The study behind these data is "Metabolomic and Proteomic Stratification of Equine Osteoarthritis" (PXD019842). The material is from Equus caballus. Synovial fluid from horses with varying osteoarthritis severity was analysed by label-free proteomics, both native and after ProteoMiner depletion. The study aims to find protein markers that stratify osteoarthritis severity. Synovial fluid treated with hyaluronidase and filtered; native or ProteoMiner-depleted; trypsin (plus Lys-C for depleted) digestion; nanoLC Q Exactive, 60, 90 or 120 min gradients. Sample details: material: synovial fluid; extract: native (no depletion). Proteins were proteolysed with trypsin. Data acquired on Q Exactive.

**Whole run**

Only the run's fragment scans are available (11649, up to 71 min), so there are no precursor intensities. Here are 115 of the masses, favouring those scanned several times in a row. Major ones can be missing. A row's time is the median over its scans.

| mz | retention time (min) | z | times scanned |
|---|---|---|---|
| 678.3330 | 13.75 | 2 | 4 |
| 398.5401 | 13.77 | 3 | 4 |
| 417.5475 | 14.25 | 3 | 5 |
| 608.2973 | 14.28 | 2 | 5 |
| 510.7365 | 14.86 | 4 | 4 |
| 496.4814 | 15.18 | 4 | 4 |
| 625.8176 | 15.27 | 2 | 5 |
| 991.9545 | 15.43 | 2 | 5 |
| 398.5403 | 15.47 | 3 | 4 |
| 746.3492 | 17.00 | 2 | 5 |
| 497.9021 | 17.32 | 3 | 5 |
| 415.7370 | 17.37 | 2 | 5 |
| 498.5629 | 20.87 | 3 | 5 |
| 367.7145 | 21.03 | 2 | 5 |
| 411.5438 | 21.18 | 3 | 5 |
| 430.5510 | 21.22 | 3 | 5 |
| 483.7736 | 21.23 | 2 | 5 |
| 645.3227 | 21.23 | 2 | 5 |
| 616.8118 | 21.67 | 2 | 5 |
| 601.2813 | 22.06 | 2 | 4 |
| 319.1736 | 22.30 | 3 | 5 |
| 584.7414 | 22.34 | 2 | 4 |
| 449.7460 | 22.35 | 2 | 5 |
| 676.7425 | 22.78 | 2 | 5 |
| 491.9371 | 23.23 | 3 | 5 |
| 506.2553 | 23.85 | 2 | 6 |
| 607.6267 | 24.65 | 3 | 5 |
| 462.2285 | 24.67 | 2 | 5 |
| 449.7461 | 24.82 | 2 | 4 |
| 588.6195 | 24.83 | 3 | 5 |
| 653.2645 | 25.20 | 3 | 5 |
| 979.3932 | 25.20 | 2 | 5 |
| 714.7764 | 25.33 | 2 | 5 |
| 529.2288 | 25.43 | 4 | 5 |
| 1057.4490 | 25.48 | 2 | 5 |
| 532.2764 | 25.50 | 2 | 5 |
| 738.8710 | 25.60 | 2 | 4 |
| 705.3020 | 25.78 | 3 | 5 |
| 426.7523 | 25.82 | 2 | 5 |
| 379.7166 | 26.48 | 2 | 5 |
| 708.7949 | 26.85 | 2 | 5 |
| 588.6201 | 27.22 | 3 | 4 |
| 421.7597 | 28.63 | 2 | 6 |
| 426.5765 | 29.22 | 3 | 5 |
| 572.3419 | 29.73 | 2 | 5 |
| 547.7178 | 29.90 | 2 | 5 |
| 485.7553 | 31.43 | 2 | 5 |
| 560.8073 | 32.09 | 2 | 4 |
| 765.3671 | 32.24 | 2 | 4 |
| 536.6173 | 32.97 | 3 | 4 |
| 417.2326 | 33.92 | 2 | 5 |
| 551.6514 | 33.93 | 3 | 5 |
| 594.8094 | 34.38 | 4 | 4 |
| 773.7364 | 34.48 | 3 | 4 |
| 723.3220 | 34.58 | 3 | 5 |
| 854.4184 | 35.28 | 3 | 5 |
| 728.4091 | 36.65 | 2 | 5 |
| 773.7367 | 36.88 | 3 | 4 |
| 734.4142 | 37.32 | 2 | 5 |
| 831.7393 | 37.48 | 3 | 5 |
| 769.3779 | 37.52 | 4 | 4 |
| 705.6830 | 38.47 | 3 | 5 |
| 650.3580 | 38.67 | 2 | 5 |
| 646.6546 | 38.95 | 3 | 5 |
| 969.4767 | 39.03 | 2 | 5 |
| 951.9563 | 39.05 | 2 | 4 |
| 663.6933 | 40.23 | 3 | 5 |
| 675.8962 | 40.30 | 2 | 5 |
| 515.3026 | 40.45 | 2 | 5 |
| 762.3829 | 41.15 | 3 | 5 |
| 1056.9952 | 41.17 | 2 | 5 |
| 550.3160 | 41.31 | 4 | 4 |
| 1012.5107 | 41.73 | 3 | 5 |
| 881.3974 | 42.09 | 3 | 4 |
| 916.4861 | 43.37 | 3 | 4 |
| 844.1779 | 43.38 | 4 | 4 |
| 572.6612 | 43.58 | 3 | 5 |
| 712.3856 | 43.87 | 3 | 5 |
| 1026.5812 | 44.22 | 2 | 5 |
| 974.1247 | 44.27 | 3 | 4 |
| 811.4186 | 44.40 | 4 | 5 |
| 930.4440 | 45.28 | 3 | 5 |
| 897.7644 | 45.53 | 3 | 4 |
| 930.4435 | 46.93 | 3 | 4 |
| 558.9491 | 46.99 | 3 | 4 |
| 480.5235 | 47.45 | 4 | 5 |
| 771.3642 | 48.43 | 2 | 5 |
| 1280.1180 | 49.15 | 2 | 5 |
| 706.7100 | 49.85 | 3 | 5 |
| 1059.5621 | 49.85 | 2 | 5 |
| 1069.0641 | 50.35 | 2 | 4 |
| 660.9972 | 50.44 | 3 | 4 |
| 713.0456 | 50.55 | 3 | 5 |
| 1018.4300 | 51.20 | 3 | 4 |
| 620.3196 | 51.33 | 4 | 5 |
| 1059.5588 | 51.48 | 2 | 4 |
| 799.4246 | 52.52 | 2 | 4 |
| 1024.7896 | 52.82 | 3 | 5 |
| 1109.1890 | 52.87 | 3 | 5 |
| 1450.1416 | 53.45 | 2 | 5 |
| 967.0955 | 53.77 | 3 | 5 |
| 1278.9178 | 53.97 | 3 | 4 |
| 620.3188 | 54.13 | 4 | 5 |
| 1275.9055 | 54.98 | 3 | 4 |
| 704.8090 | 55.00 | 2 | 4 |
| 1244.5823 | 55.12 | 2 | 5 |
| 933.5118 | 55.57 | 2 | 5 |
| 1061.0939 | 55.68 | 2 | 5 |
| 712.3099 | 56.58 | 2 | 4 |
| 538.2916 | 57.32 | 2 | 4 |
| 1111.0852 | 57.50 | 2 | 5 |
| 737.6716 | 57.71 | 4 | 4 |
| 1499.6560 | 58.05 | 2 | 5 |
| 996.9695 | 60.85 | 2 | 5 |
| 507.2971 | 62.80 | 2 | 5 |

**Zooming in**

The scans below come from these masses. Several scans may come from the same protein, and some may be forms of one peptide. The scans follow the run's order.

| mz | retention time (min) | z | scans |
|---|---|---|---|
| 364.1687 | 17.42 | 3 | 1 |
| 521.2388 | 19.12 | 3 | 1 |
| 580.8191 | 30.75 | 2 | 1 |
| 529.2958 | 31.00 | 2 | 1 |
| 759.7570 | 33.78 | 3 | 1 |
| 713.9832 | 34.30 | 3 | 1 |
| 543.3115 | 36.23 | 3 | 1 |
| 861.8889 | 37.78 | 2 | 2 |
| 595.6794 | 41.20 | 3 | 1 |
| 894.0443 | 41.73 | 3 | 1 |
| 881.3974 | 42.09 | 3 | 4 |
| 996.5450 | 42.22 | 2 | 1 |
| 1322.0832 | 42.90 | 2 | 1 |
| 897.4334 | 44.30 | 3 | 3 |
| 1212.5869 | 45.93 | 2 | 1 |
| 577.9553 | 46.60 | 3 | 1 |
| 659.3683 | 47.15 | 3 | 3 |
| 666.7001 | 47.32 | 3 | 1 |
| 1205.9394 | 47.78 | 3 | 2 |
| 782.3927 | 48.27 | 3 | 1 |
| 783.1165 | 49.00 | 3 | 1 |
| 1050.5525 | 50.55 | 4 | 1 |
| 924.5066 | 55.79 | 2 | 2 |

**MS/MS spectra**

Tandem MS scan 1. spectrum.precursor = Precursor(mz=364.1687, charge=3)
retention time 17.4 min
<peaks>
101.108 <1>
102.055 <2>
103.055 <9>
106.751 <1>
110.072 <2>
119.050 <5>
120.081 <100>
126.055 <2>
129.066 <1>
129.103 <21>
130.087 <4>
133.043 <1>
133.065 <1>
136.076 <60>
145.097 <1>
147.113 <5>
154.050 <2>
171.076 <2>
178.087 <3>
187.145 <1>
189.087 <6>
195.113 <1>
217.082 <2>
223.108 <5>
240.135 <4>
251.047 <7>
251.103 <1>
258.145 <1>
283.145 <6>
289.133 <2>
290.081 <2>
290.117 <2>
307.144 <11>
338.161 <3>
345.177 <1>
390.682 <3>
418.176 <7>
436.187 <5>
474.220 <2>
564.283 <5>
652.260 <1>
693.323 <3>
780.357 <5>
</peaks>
Assignments:
101.108  Imm-K
102.055  Imm-E
120.081  Imm-F
129.103  y1-H2O
130.087  y1-NH3
133.043  Imm-C(cam)
136.076  Imm-Y
147.113  y1
189.087  int SE-CO
217.082  int SE
223.108  int YS-CO
240.135  int EK-H2O
251.103  int YS
258.145  int EK
283.145  a2
289.133  y2-H2O
290.081  int EC[Carbamidomethyl]
290.117  y2-NH3
307.144  y2
338.161  y5-H2O++
345.177  int SEK
390.682  y6++
418.176  y3-H2O
436.187  y3
474.220  int SEKE
564.283  y4
693.323  y5
780.357  y6
Proposed peptides:
1. FYSEKEC[Carbamidomethyl]K, 99%

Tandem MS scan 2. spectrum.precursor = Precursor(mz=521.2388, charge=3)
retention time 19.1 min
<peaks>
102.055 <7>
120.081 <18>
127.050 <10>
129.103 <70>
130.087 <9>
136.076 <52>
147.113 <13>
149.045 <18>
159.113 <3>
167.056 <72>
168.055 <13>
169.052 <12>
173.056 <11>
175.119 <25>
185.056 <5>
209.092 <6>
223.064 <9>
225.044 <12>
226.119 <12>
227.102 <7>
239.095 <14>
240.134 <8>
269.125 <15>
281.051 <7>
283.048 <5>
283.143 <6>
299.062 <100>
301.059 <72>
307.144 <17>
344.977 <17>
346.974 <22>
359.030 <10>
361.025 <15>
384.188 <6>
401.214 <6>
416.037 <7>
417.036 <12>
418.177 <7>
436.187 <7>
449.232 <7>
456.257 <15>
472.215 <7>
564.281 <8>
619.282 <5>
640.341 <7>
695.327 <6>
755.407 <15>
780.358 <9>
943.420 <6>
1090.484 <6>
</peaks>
Relative to scan 1, the neutral mass is about 471.21 Da heavier. Recurring here: that scan's y1, y2, y3, y4 and y6.
Assignments:
102.055  Imm-E
120.081  Imm-F
129.103  y1-H2O
130.087  y1-NH3
136.076  Imm-Y
147.113  y1
173.056  b2
307.144  y2
418.177  y3-H2O
436.187  y3
472.215  b5
564.281  y4
619.282  b6
695.327  y11++
780.358  y6
943.420  y7
1090.484  y8
Proposed peptides:
1. GN[Deamidated]GNKFYSEKEC[Carbamidomethyl]K, 98%

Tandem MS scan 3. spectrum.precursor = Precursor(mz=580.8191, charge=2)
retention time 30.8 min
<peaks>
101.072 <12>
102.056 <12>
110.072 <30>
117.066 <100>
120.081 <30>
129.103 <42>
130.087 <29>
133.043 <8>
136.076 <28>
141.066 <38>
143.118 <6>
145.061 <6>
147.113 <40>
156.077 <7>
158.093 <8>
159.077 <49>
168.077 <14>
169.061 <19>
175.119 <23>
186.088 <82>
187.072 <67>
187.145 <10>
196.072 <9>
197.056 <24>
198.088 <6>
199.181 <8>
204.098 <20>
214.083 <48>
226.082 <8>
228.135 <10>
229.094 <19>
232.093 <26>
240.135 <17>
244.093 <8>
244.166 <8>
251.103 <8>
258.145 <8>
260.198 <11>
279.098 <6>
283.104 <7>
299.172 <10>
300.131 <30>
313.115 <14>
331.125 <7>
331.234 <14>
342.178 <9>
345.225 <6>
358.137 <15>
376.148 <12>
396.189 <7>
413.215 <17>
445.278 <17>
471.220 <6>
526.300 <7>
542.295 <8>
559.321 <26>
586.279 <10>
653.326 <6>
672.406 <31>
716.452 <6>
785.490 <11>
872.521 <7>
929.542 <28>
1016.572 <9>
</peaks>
Assignments:
117.066  a1
129.103  y1-H2O
130.087  y1-NH3
145.061  b1
147.113  y1
204.098  a2
214.083  b2-H2O
232.093  b2
240.135  int GSL-H2O
258.145  int GSL
260.198  y2
299.172  int NAI
300.131  int NNA
331.234  y3
342.178  int LNN
358.137  b4-H2O
376.148  b4
413.215  int LNNA
445.278  y4
471.220  b5-H2O
542.295  y5-NH3
559.321  y5
672.406  y6
785.490  y7
872.521  y8
929.542  y9
1016.572  y10
Proposed peptides:
1. [Carbamidomethyl]-SSGSLLNNAIK, 90%

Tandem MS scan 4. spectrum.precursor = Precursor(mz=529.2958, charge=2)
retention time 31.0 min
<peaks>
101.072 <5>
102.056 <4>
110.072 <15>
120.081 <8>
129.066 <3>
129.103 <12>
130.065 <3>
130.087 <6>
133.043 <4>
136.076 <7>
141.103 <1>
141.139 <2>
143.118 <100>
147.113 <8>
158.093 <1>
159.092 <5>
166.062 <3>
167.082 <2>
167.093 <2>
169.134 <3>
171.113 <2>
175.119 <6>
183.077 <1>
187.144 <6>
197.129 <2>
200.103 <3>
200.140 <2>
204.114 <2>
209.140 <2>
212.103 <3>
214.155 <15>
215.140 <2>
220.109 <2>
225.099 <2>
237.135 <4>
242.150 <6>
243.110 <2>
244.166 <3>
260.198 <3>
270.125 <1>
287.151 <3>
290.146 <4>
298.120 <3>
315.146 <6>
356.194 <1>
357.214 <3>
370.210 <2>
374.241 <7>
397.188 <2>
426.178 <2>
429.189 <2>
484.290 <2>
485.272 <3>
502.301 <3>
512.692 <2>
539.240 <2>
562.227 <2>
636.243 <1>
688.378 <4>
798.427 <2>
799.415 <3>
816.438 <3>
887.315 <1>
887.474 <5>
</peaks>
Assignments:
101.072  Imm-Q
129.103  y1-H2O
130.087  y1-NH3
143.118  a1
147.113  y1
159.092  Imm-W
171.113  b1
200.103  int AQ
214.155  a2
242.150  b2
243.110  int QN
260.198  y2
287.151  int QW-CO
315.146  int QW
356.194  int QNL
357.214  y3-NH3
370.210  b3
374.241  y3
429.189  int WQN
484.290  y4-H2O
485.272  y4-NH3
502.301  y4
688.378  y5
799.415  y6-NH3
816.438  y6
887.474  y7
Proposed peptides:
1. [Carbamidomethyl]-IAQWQNLK, 90%

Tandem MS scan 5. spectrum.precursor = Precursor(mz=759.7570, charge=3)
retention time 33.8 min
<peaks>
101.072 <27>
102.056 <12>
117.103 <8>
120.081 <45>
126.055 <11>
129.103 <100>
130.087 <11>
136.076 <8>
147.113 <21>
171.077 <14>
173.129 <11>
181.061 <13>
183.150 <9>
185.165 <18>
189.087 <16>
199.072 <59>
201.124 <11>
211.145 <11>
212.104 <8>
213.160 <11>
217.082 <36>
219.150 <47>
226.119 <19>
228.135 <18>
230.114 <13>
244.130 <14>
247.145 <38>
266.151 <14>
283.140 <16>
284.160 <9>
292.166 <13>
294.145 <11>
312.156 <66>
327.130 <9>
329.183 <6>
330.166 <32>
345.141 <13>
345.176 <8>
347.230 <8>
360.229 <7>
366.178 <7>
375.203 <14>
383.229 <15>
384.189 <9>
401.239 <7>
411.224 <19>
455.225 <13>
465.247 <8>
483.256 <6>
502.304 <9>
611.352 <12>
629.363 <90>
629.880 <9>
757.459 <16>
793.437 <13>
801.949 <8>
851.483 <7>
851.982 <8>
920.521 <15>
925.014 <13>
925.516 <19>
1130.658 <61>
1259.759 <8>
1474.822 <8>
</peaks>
Assignments:
101.072  Imm-Q
102.056  a1
120.081  Imm-F
129.103  y1-H2O
130.087  y1-NH3
136.076  Imm-Y
147.113  y1
173.129  int SL-CO
183.150  int PI-CO
185.165  int LV-CO
189.087  a2
199.072  b2-H2O
201.124  int SL
211.145  int PI
212.104  int QT-H2O
213.160  int LV
217.082  b2
219.150  int VF-CO
228.135  int VQ
230.114  int QT
244.130  int DK
247.145  int VF
283.140  int PGQ
292.166  int YK
312.156  b3-H2O
327.130  int QTD-H2O
329.183  int VQT
330.166  b3
345.141  int QTD
345.176  int TDK
347.230  y3
360.229  int LVF
375.203  int FVQ
384.189  int PGQT
411.224  b4-H2O
483.256  int PGQTV
502.304  int KPIY
611.352  y6-H2O
629.363  y6
629.880  y11++
757.459  y7
793.437  y14-NH3++
801.949  y14++
851.483  y15++
851.982  y15++ isotope
920.521  y8
925.014  y16++
925.516  y16++ isotope
1130.658  y10
1474.822  y13
Proposed peptides:
1. ESLVFVQTDKPIYKPGQTVK, 99%

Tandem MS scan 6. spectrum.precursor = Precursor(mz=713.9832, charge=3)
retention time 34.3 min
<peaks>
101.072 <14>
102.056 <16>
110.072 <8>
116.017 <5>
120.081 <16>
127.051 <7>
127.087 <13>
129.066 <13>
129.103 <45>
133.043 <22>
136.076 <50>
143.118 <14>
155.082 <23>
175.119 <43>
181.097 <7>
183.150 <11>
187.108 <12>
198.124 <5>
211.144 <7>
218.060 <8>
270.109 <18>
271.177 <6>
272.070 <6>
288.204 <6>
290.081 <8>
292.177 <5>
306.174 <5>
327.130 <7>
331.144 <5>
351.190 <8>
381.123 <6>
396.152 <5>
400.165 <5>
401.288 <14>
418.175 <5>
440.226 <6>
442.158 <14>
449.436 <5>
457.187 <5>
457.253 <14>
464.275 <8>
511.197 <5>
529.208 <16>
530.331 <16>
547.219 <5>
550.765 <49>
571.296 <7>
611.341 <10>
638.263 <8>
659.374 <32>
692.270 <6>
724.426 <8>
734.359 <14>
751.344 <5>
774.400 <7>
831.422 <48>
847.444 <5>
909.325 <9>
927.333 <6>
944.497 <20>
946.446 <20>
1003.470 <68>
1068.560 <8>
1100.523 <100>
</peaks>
Assignments:
102.056  a1
127.087  int PG-CO
133.043  Imm-C(cam)
136.076  Imm-Y
155.082  int PG
175.119  y1
183.150  int IP-CO
211.144  int IP
218.060  int C[Carbamidomethyl]G
270.109  int PGD
271.177  y2-NH3
272.070  b2-H2O
288.204  y2
290.081  b2
327.130  int PGDG
331.144  int C[Carbamidomethyl]GI
381.123  int YC[Carbamidomethyl]G
400.165  b3-H2O
401.288  y3
418.175  b3
442.158  int PGDGD
529.208  b4-H2O
530.331  y4
547.219  b4
550.765  y10++
659.374  y5
692.270  b5-H2O
774.400  y6
831.422  y7
909.325  b7-H2O
927.333  b7
946.446  y8
1003.470  y9
1100.523  y10
Proposed peptides:
1. EC[Carbamidomethyl]KEYC[Carbamidomethyl]GIPGDGDEELLR, 99%

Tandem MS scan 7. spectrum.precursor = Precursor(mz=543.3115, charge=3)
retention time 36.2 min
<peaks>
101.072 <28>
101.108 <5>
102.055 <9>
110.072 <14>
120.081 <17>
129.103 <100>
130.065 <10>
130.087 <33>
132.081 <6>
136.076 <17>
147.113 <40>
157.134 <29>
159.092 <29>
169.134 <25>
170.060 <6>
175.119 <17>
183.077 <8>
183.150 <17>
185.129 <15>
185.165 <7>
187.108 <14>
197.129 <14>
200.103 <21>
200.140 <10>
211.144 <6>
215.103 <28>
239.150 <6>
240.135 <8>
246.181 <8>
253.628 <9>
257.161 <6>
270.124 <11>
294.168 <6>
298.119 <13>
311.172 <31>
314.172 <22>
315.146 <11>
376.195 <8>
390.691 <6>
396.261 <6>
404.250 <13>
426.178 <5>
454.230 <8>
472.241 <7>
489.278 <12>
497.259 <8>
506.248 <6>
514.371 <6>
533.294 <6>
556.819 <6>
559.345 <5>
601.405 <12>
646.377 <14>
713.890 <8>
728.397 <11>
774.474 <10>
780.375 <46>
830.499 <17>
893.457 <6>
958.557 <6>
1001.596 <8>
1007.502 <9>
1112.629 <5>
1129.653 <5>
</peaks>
Assignments:
101.072  Imm-Q
101.108  Imm-K
102.055  Imm-E
129.103  y1-H2O
130.087  y1-NH3
147.113  y1
157.134  a2
159.092  Imm-W
185.129  b2
404.250  y4
533.294  y5
556.819  y10-NH3++
646.377  y6
713.890  y12-NH3++
774.474  y7
1001.596  y9
1112.629  y10-NH3
1129.653  y10
Proposed peptides:
1. IAQWQNLKLESGLK, 99%

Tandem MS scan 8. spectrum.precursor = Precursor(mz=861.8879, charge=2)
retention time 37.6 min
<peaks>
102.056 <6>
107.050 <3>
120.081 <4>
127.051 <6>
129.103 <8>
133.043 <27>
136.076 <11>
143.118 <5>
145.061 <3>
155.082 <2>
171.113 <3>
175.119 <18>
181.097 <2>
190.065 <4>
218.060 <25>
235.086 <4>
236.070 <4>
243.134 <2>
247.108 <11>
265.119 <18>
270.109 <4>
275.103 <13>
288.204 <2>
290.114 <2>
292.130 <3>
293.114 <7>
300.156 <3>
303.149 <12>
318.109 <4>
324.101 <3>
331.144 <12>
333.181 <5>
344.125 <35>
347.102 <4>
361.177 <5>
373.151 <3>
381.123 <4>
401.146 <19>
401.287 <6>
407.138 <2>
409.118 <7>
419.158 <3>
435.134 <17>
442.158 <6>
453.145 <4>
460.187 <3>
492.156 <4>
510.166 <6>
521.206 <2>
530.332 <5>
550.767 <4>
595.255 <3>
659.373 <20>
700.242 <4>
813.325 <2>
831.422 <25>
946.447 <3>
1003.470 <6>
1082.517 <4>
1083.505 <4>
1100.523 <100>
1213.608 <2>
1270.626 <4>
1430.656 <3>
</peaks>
Against scan 6, the neutral mass is about 417.17 Da lighter. Shared peaks include scan 6's y3, y4, y5, y7, y8, y9, y10 and y10++. Shifted by that mass: scan 6's b7 to 510.166 (b4 here).
Assignments:
102.056  a1
133.043  Imm-C(cam)
136.076  Imm-Y
143.118  int GI-CO
155.082  int PG
171.113  int GI
175.119  y1
190.065  int C[Carbamidomethyl]G-CO
218.060  int C[Carbamidomethyl]G
243.134  int EL
265.119  a2
270.109  int PGD
275.103  b2-H2O
288.204  y2
293.114  b2
324.101  int YC[Carbamidomethyl]
331.144  int C[Carbamidomethyl]GI
381.123  int YC[Carbamidomethyl]G
401.287  y3
435.134  b3-H2O
442.158  int PGDGD
453.145  b3
492.156  b4-H2O
510.166  b4
530.332  y4
550.767  y10++
659.373  y5
831.422  y7
946.447  y8
1003.470  y9
1082.517  y10-H2O
1083.505  y10-NH3
1100.523  y10
1213.608  y11
1270.626  y12
1430.656  y13
Proposed peptides:
1. EYC[Carbamidomethyl]GIPGDGDEELLR, 99%

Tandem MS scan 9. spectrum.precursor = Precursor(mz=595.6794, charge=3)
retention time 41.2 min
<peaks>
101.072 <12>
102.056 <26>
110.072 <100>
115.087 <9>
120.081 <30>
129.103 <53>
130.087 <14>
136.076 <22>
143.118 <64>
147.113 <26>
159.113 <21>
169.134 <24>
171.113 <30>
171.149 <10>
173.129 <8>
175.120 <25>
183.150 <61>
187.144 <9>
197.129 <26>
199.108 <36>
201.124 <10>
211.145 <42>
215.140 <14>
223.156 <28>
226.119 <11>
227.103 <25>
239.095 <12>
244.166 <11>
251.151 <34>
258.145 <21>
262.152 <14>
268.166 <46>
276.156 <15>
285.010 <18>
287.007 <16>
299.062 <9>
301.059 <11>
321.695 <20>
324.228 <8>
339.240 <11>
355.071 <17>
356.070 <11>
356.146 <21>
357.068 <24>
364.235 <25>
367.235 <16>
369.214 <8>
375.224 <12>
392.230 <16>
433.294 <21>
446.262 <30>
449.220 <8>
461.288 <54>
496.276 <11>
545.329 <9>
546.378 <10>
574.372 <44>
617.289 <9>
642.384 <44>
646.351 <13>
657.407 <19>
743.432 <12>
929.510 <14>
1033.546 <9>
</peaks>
Assignments:
102.056  Imm-E
110.072  Imm-H
129.103  y1-H2O
130.087  y1-NH3
147.113  y1
183.150  a2
211.145  b2
258.145  y2-H2O
268.166  int PVA
276.156  y2
321.695  y6++
324.228  b3
356.146  int PEE
364.235  int ILH
367.235  int PVAV
369.214  int TPVA
375.224  y3
433.294  a4
446.262  y4
461.288  b4
496.276  int PVAVE
545.329  y5
546.378  a5
574.372  b5
642.384  y6
743.432  y7
929.510  b8
Proposed peptides:
1. PILHIPEELTPVAVEK, 99%

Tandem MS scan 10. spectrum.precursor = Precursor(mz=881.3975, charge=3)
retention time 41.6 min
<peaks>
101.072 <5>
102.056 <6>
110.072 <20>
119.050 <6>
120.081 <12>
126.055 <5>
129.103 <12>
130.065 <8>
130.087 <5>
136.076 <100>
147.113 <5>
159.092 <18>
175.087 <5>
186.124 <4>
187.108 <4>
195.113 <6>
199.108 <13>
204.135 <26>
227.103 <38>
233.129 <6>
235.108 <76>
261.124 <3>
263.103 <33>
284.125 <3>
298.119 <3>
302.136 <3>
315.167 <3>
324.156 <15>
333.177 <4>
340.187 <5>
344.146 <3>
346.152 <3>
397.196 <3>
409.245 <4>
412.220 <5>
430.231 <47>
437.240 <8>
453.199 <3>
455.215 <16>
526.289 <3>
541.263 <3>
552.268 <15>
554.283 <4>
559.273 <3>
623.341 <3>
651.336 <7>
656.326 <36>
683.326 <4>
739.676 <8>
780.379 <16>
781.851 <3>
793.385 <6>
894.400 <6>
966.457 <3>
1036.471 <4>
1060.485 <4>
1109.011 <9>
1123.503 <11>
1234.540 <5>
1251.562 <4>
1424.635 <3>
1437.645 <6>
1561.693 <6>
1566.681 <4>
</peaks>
Assignments:
101.072  Imm-Q
102.056  Imm-E
110.072  Imm-H
120.081  Imm-F
129.103  y1-H2O
130.087  y1-NH3
136.076  Imm-Y
147.113  y1
159.092  Imm-W
186.124  y2-H2O
187.108  y2-NH3
195.113  int PP
199.108  int PE-CO
204.135  y2
227.103  int PE
233.129  int YP-CO
235.108  a2
261.124  int YP
263.103  b2
284.125  int PEG
315.167  y3-H2O
324.156  int PPE
333.177  y3
340.187  int PEI
344.146  int DVE
397.196  y7++
412.220  y4-H2O
430.231  y4
437.240  int PPEI
453.199  int PEPE
455.215  int PEID
541.263  y5-H2O
552.268  int PPEID
554.283  int PEIDV
559.273  y5
651.336  int PPEIDV
656.326  y6
683.326  int PEIDVE
739.676  y19+++
793.385  y7
1036.471  y9
1060.485  y18++
1109.011  y19++
1123.503  y10
1234.540  y11-NH3
1251.562  y11
1437.645  y12
1566.681  y13
Proposed peptides:
1. DFYPPEIDVEWQSNEHPEPEGK, 99%

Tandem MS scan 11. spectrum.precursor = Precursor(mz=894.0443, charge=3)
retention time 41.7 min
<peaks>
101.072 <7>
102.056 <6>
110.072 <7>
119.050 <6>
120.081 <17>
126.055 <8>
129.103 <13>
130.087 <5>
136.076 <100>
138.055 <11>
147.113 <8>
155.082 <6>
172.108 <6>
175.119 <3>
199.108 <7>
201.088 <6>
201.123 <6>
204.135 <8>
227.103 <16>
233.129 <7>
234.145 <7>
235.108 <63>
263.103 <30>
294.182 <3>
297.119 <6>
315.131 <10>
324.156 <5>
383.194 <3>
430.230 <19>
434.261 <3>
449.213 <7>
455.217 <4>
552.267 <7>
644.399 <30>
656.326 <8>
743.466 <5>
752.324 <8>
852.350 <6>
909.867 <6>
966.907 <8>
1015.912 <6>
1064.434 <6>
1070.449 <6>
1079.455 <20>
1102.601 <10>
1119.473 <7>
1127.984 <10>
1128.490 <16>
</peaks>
Assignments:
101.072  Imm-Q
102.056  Imm-E
110.072  Imm-H
120.081  Imm-F
129.103  y1-H2O
130.087  y1-NH3
136.076  Imm-Y
147.113  y1
199.108  int PE-CO
204.135  y2
227.103  int PE
235.108  a2
263.103  b2
324.156  int PPE
430.230  y4
455.217  int PEID
552.267  int PPEID
656.326  y6
752.324  y19+++
852.350  y14++
909.867  y15++
1070.449  y18-H2O++
1079.455  y18++
1119.473  y19-NH3++
1127.984  y19++
1128.490  y19++ isotope
Proposed peptides:
1. DFYPPEIDVEWQSNEHPEPEGK, carrying a calcium ion in place of two protons (+37.947 Da) at an undetermined site, 40%

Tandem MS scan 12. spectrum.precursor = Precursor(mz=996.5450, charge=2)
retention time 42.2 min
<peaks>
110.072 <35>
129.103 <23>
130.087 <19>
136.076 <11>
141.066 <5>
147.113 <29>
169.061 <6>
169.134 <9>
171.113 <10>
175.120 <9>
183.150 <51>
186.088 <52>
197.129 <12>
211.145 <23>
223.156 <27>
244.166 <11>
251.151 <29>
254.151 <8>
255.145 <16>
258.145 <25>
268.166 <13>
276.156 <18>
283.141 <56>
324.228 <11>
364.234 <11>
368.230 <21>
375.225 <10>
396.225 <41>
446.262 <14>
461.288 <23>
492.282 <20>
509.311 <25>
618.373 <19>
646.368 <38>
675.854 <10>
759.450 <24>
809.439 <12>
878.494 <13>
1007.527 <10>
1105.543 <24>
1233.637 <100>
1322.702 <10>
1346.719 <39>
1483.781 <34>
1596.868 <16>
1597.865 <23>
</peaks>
Assignments: nothing assigned
Proposed peptides: none found

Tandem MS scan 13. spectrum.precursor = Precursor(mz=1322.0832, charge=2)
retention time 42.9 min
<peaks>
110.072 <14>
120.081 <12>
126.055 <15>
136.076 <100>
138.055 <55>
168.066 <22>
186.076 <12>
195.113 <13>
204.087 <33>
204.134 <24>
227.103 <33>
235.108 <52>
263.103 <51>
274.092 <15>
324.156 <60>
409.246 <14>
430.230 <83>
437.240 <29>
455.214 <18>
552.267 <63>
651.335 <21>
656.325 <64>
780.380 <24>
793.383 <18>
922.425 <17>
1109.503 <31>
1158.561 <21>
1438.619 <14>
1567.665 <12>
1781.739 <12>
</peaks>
Compared with scan 10, the neutral mass is about 0.98 Da heavier. Shared peaks include that scan's b2, y2, y4, y6 and y7. Shifted by that mass, divided by the ion's charge: that scan's y12 to 1438.619, y13 to 1567.665, y19++ to 1109.503.
Assignments:
110.072  Imm-H
120.081  Imm-F
136.076  Imm-Y
195.113  int PP
204.134  y2
227.103  int PE
235.108  a2
263.103  b2
324.156  int PPE
430.230  y4
437.240  int PPEI
455.214  int PEID
552.267  int PPEID
651.335  int PPEIDV
656.325  y6
793.383  y7
922.425  y8
1109.503  y19++
1438.619  y12
1567.665  y13
Proposed peptides:
1. DFYPPEIDVEWQSN[Deamidated]EHPEPEGK, 85%

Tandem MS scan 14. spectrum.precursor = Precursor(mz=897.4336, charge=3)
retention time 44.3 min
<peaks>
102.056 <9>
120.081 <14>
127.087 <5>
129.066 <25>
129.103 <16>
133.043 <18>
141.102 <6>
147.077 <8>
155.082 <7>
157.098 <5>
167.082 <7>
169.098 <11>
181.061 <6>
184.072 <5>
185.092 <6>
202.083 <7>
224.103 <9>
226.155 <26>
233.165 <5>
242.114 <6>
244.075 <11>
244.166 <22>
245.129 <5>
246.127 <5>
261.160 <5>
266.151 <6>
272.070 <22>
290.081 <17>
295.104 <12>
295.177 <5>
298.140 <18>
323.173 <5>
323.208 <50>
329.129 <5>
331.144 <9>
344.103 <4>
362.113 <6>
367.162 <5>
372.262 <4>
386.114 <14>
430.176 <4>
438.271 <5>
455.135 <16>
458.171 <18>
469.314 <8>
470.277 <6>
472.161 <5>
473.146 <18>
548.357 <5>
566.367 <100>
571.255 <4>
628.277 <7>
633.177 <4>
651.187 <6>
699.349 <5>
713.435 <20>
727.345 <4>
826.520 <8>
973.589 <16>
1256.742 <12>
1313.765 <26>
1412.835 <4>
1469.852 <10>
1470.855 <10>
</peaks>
Assignments:
102.056  a1
120.081  Imm-F
127.087  int GP-CO
129.103  y1-H2O
133.043  Imm-C(cam)
141.102  int PA-CO
155.082  int GP
157.098  int GV
167.082  int PS-H2O
169.098  int PA
184.072  int NS-H2O
185.092  int PS
202.083  int NS
224.103  int GPS-H2O
226.155  y2-H2O
233.165  int FI-CO
242.114  int GPS
244.166  y2
245.129  int FP
261.160  int FI
272.070  b2-H2O
290.081  b2
298.140  int PAE
323.208  int PPK
329.129  int C[Carbamidomethyl]PA
331.144  int C[Carbamidomethyl]LG
344.103  int C[Carbamidomethyl]NS-H2O
362.113  int C[Carbamidomethyl]NS
372.262  y3
386.114  b3-H2O
458.171  int C[Carbamidomethyl]PAE
469.314  y4
470.277  int FPPK
473.146  b4-H2O
566.367  y5
571.255  int PAEC[Carbamidomethyl]L
628.277  int PAEC[Carbamidomethyl]LG
633.177  b5-H2O
651.187  b5
713.435  y6
826.520  y7
973.589  y8
1256.742  y11
1313.765  y12
1412.835  y13
1469.852  y14
1470.855  y14 isotope
Proposed peptides:
1. EC[Carbamidomethyl]NSC[Carbamidomethyl]PAEC[Carbamidomethyl]LGVGPSVFIFPPKPK, 75%

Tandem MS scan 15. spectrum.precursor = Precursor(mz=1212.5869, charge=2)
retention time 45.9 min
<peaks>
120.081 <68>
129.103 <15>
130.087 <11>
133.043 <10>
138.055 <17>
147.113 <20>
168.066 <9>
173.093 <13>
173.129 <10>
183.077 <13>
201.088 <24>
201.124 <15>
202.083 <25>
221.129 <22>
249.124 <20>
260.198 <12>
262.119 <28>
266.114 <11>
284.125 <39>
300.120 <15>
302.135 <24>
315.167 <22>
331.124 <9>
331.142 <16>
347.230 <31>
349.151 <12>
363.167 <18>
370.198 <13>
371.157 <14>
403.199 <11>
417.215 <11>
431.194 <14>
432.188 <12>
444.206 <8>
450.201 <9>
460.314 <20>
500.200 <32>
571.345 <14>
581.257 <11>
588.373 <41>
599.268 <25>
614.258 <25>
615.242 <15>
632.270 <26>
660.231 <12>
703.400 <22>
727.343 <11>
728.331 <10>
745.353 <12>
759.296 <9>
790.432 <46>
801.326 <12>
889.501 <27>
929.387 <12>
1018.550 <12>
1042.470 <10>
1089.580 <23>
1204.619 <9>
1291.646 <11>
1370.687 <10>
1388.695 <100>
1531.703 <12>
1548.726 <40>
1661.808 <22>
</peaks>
Assignments:
120.081  Imm-F
129.103  y1-H2O
130.087  y1-NH3
133.043  Imm-C(cam)
147.113  y1
173.093  a2
173.129  int SL-CO
183.077  b2-H2O
201.088  b2
201.124  int SL
202.083  int NS
221.129  int TF-CO
249.124  int TF
260.198  y2
262.119  int FN
284.125  b3-H2O
300.120  int PSD
302.135  b3
315.167  int NSL
331.124  int SDQ
331.142  int FNS-H2O
347.230  y3
349.151  int FNS
363.167  int TFN
371.157  int PSDA
431.194  b4-H2O
450.201  int TFNS
460.314  y4
500.200  int PSDAE
571.345  y5-NH3
588.373  y5
599.268  int PSDAEV
632.270  b6-H2O
703.400  y6
745.353  b7-H2O
790.432  y7
889.501  y8
1018.550  y9
1089.580  y10
1204.619  y11
1291.646  y12
1370.687  y13-H2O
1388.695  y13
1531.703  y14-NH3
1548.726  y14
1661.808  y15
Proposed peptides:
1. EATFNSLLC[Carbamidomethyl]PSDAEVSDQLSLK, 99%

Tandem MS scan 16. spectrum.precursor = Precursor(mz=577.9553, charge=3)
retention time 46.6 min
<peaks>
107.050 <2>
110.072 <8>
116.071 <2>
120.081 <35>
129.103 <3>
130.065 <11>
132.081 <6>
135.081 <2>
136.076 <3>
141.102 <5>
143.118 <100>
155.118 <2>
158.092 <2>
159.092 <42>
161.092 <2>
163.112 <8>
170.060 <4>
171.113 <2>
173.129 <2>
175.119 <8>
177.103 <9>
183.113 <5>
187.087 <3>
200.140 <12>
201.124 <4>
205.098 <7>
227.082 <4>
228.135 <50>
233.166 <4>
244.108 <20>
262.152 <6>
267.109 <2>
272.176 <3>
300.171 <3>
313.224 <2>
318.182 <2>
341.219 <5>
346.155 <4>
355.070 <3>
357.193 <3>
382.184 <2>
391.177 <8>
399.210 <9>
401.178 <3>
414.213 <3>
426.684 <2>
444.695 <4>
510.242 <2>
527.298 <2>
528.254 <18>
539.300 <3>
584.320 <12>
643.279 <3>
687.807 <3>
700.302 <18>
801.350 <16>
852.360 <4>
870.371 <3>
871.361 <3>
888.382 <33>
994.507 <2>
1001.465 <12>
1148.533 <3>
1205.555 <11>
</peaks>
Assignments:
110.072  Imm-H
120.081  Imm-F
143.118  a1
158.092  y1-NH3
159.092  Imm-W
171.113  b1
173.129  int LS-CO
175.119  y1
177.103  int GF-CO
183.113  int LS-H2O
200.140  a2
201.124  int LS
205.098  int GF
228.135  b2
244.108  int WG
262.152  y2
267.109  int EH
272.176  int IW-CO
300.171  int IW
313.224  a3
318.182  int GFL
341.219  b3
357.193  int GIW
382.184  y3-NH3
391.177  int WGF
399.210  y3
401.178  y7++
414.213  int GIWG
444.695  y8++
510.242  y4-H2O
527.298  b4
528.254  y4
584.320  b5
643.279  y5
687.807  y12-NH3++
700.302  y6
801.350  y7
870.371  y8-H2O
871.361  y8-NH3
888.382  y8
1001.465  y9
1148.533  y10
1205.555  y11
Proposed peptides:
1. [Carbamidomethyl]-LGIWGFLSTGDEHSR, 90%

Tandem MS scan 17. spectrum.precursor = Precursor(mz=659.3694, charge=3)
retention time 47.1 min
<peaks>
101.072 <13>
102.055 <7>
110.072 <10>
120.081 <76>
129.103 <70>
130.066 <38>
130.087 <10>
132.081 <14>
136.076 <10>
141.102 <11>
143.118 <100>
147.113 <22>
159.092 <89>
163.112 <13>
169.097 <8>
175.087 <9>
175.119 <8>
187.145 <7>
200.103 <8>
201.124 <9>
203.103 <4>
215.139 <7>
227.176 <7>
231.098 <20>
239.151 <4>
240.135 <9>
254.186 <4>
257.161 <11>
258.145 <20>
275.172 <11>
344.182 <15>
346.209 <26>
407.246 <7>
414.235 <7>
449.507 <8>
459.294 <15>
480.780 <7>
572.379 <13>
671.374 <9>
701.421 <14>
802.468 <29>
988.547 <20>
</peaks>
Assignments:
101.072  Imm-Q
102.055  Imm-E
120.081  Imm-F
129.103  y1-H2O
130.087  y1-NH3
141.102  b2-H2O++
143.118  a1
147.113  y1
159.092  Imm-W
200.103  int AQ
203.103  int TE-CO
227.176  int LL
231.098  int TE
257.161  y2-H2O
258.145  y2-NH3
275.172  y2
344.182  int TEL
346.209  y3
414.235  b3
459.294  y4
572.379  y5
671.374  b5
701.421  y6
802.468  y7
988.547  b8
Proposed peptides:
1. [Carbamidomethyl]-LKDKEVAFWTELLAQK, 55%
2. LK[Carbamidomethyl]DKEVAFWTELLAQK, 10%
The doubt is over which residue is modified.

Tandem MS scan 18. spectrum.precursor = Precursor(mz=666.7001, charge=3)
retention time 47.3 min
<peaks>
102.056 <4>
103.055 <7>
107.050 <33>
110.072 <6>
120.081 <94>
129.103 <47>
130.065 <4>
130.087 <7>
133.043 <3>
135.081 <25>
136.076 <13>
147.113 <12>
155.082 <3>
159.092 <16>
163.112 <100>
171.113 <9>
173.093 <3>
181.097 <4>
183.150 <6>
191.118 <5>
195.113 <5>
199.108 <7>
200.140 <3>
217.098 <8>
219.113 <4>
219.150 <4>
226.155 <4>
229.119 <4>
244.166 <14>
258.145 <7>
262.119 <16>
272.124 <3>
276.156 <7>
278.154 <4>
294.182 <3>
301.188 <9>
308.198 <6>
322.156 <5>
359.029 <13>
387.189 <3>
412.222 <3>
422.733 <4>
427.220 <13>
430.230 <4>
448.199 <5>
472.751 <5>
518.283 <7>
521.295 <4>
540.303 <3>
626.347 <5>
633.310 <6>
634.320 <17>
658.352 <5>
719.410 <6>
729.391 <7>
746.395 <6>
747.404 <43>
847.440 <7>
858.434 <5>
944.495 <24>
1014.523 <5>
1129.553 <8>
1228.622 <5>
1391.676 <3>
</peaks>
Assignments:
102.056  Imm-E
120.081  Imm-F
129.103  y1-H2O
130.087  y1-NH3
147.113  y1
199.108  b2-NH3
258.145  y2-H2O
272.124  int DVG
276.156  y2
308.198  int LPP
387.189  y3-H2O
412.222  b4-H2O
422.733  b8++
427.220  int PTLD
430.230  b4
472.751  y8++
518.283  y4
540.303  int PTLDL
626.347  y11++
633.310  y5
634.320  b6
719.410  a7
729.391  b7-H2O
746.395  y6
747.404  b7
847.440  y7
944.495  y8
Proposed peptides:
1. KSDVGFLPPLPTLDLEEK, 99%

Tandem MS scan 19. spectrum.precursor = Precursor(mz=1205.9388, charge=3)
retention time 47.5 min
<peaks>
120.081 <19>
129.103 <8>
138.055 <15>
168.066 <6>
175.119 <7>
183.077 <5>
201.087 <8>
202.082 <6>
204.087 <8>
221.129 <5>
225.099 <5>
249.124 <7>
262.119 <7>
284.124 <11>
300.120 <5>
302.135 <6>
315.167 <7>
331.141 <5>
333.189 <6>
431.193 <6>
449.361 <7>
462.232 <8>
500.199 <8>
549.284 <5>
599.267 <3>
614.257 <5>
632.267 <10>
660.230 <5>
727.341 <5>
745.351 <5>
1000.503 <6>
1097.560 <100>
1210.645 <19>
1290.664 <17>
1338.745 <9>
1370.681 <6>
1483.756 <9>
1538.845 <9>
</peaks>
Compared with scan 15, this peptide measures about 1191.64 Da heavier. Recurring here: scan 15's b2 and b3. Moved by the same mass: that scan's y1 to 1338.745 (y12 here), y3 to 1538.845 (y14 here).
Assignments:
120.081  Imm-F
175.119  y1
183.077  b2-H2O
201.087  b2
202.082  int NS
221.129  int TF-CO
249.124  int TF
262.119  int FN
284.124  b3-H2O
300.120  int PSD
302.135  b3
315.167  int NSL
333.189  y3
431.193  b4-H2O
462.232  y4
500.199  int PSDAE
549.284  y10++
599.267  int PSDAEV
632.267  b6-H2O
745.351  b7-H2O
1000.503  y9
1097.560  y10
1210.645  y11
1290.664  y24++
1338.745  y12
1370.681  y25++
1483.756  y27++
1538.845  y14
Proposed peptides:
1. EATFNSLLC[Carbamidomethyl]PSDAEVSDQLSLKLPPNVVEESAR, 90%

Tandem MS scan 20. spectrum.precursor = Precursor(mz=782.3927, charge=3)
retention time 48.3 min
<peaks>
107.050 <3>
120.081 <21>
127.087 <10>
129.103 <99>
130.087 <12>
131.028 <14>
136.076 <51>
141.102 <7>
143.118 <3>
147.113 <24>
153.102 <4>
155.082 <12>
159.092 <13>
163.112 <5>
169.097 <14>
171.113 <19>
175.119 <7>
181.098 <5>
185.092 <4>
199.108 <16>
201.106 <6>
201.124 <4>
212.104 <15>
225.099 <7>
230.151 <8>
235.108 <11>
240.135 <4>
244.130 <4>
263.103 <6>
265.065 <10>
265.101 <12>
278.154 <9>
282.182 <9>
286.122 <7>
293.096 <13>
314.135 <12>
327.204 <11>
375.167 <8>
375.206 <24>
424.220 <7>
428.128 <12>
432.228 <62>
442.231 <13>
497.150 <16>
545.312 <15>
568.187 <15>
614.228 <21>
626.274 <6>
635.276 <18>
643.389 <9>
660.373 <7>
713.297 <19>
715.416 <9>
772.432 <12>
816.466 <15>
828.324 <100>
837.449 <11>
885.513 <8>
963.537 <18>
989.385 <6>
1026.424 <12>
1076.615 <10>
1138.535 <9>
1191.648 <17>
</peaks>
Assignments:
120.081  Imm-F
127.087  int GP-CO
129.103  y1-H2O
130.087  y1-NH3
136.076  Imm-Y
143.118  int AV-CO
147.113  y1
155.082  int GP
171.113  int AV
181.098  int PT-H2O
199.108  int PT
230.151  int TK
240.135  int S[Dehydrated]AV
244.130  int KD
278.154  y2
286.122  int GPM
293.096  b2-H2O
314.135  int DPT
327.204  int PTK
375.206  y3
432.228  y4
442.231  int DPTK
545.312  y5
614.228  b5
626.274  b11-H2O++
635.276  b11++
660.373  y12++
713.297  b6
715.416  y7
816.466  y8
828.324  b7
963.537  y9
1026.424  b9
1076.615  y10
1191.648  y11
Proposed peptides:
1. M[Oxidation]YYS[Dehydrated]AVDPTKDIFTGLIGPMK, 45%
2. M[Oxidation]YYSAVD[Dehydrated]PTKDIFTGLIGPMK, 10%
The doubt is over which residue is modified.

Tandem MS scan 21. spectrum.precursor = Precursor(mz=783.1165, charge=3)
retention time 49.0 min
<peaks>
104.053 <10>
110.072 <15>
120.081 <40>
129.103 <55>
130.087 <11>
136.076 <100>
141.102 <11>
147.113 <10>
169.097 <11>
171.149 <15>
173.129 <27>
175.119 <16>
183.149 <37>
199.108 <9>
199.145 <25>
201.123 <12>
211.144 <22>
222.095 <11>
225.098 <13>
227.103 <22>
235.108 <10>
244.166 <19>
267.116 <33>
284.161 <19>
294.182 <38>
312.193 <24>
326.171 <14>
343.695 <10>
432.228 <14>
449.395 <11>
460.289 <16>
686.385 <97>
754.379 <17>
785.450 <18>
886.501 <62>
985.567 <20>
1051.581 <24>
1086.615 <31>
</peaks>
Assignments:
120.081  Imm-F
136.076  Imm-Y
171.149  a2
173.129  int TV-CO
175.119  y1
183.149  int PI-CO
199.108  int PE-CO
199.145  b2
201.123  int TV
211.144  int PI
227.103  int PE
294.182  int PIT-H2O
312.193  int PIT
326.171  int VPE
343.695  y6++
460.289  y4
686.385  y6
785.450  y7
886.501  y8
985.567  y9
1051.581  b9
1086.615  y10
Proposed peptides:
1. VVVKLFDSYPITVTVPEVVSR, 90%

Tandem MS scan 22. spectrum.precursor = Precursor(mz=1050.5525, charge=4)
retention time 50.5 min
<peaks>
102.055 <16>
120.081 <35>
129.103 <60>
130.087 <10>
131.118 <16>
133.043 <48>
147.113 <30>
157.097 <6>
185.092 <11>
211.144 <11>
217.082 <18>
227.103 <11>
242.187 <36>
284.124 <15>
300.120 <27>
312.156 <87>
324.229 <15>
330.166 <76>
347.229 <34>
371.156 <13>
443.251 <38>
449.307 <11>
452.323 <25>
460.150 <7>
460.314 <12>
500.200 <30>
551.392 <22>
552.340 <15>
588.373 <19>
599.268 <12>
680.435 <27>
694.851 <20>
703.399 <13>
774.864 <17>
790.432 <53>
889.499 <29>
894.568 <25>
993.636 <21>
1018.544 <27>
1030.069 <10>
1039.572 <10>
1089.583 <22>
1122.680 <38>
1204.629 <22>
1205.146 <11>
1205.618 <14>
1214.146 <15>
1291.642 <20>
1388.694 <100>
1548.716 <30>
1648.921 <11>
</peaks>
Relative to scan 15, the neutral mass is about 1775.02 Da heavier. The peaks in common include that scan's y6, y7, y8, y9, y10, y12, y13 and y14.
Assignments:
102.055  Imm-E
120.081  Imm-F
129.103  y1-H2O
130.087  y1-NH3
133.043  Imm-C(cam)
147.113  y1
157.097  int PS-CO
185.092  int PS
211.144  int PL
217.082  b2
227.103  int EP
242.187  y2-H2O
284.124  int PEG
300.120  int PSD
312.156  b3-H2O
324.229  int PLL
330.166  b3
347.229  y3
371.156  int PSDA
443.251  b4
452.323  int IIKP
460.150  int C[Carbamidomethyl]PSD
460.314  y4
500.200  int PSDAE
552.340  int PLLVE
588.373  y5
599.268  int PSDAEV
694.851  y13++
703.399  y6
774.864  y14++
790.432  y7
889.499  y8
894.568  b8
993.636  b9
1018.544  y9
1030.069  b19-H2O++
1089.583  y10
1122.680  b10
1291.642  y12
1388.694  y13
1548.716  y14
Proposed peptides:
1. DTIIKPLLVEPEGLEKEATFNSLLC[Carbamidomethyl]PSDAEVSDQLSLK, 99%

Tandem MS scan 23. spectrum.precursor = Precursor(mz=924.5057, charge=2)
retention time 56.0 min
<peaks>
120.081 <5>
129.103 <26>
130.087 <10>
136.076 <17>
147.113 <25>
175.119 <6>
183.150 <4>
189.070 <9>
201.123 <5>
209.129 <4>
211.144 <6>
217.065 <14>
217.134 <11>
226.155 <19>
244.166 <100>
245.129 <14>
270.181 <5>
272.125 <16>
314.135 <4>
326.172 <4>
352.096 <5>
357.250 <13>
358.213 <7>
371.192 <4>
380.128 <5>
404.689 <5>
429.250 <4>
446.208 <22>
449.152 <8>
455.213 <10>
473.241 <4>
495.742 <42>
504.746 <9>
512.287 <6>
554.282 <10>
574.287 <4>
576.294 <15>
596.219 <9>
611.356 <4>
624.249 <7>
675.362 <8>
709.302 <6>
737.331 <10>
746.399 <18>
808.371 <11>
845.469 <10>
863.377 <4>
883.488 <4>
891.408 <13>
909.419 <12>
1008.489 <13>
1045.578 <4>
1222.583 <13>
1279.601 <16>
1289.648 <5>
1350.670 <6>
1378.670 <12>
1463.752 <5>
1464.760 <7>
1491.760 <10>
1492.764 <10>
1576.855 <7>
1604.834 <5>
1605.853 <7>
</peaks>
Assignments:
120.081  Imm-F
129.103  y1-H2O
130.087  y1-NH3
136.076  Imm-Y
147.113  y1
183.150  int LP-CO
189.070  a2
201.123  int TV
211.144  int LP
217.065  b2
217.134  int PF-CO
226.155  y2-H2O
244.166  y2
245.129  int PF
270.181  int GVL
272.125  int VDG
357.250  y3
358.213  int PFL
371.192  int VVDG
380.128  b3
429.250  int PFLA
624.249  b5
737.331  b6
808.371  b7
891.408  b8-H2O
909.419  b8
1008.489  b9
1222.583  b11
1279.601  b12
1350.670  a13
1378.670  b13
1491.760  b14
1492.764  b14 isotope
1576.855  a15
1604.834  b15
Proposed peptides:
1. M[Oxidation]S[Dehydrated]YPFLATVVDGVLLPK, 85%

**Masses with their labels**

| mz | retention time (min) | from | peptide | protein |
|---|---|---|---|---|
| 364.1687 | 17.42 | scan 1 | FYSEKEC[Carbamidomethyl]K | AMBP |
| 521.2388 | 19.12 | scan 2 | GN[Deamidated]GNKFYSEKEC[Carbamidomethyl]K | AMBP |
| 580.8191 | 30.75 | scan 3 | [Carbamidomethyl]-SSGSLLNNAIK | A2M |
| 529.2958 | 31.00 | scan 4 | [Carbamidomethyl]-IAQWQNLK | A2M |
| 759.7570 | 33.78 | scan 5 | ESLVFVQTDKPIYKPGQTVK | A2M |
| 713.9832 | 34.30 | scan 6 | EC[Carbamidomethyl]KEYC[Carbamidomethyl]GIPGDGDEELLR | AMBP |
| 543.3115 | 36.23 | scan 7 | IAQWQNLKLESGLK | A2M |
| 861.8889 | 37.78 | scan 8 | EYC[Carbamidomethyl]GIPGDGDEELLR | AMBP |
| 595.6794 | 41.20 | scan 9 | PILHIPEELTPVAVEK | Carboxylic ester hydrolase (A0A9L0SFT5) |
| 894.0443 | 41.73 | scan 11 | DFYPPEIDVEWQSNEHPEPEGK plus a calcium ion in place of two protons (+37.947 Da), site not determined (only a guess) | IGHM, if the peptide is right |
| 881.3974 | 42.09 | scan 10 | DFYPPEIDVEWQSNEHPEPEGK | IGHM |
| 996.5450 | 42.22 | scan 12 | unknown | - |
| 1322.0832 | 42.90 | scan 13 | DFYPPEIDVEWQSN[Deamidated]EHPEPEGK | IGHM |
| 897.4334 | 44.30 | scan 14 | EC[Carbamidomethyl]NSC[Carbamidomethyl]PAEC[Carbamidomethyl]LGVGPSVFIFPPKPK (uncertain) | - |
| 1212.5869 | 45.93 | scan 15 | EATFNSLLC[Carbamidomethyl]PSDAEVSDQLSLK | A2M |
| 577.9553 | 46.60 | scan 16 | [Carbamidomethyl]-LGIWGFLSTGDEHSR | Carboxylic ester hydrolase (A0A9L0SFT5) |
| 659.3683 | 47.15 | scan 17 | [Carbamidomethyl]-LKDKEVAFWTELLAQK (uncertain) | Carboxylic ester hydrolase (A0A9L0SFT5), if the peptide is right |
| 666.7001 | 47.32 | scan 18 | KSDVGFLPPLPTLDLEEK | AFM |
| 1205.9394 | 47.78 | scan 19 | EATFNSLLC[Carbamidomethyl]PSDAEVSDQLSLKLPPNVVEESAR | A2M |
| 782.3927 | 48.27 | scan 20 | M[Oxidation]YYS[Dehydrated]AVDPTKDIFTGLIGPMK (only a guess) | Ceruloplasmin (F6PQ46), if the peptide is right |
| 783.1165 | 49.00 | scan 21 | VVVKLFDSYPITVTVPEVVSR | CLU |
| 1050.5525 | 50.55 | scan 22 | DTIIKPLLVEPEGLEKEATFNSLLC[Carbamidomethyl]PSDAEVSDQLSLK | A2M |
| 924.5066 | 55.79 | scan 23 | M[Oxidation]S[Dehydrated]YPFLATVVDGVLLPK | Carboxylic ester hydrolase (A0A9L0SFT5) |

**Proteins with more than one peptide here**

- Scans 1, 2, 6 and 8: 4 peptides of Protein AMBP (AMBP, A0A5F5PEG5). These scans cover residues 322-349 of its 352 residues.
- Scans 3, 4, 5, 7, 15, 19 and 22: 7 peptides of Alpha-2-macroglobulin (A2M, F6RI47). These scans cover residues 126-145, 175-188, 900-948 and 1085-1095 of its 1476 residues.
- Scans 9, 16 and 23: 3 peptides of Carboxylic ester hydrolase (LOC100050685, A0A9L0SFT5). These scans cover residues 173-187, 301-317 and 373-388 of its 550 residues. Scan 17 may belong here too.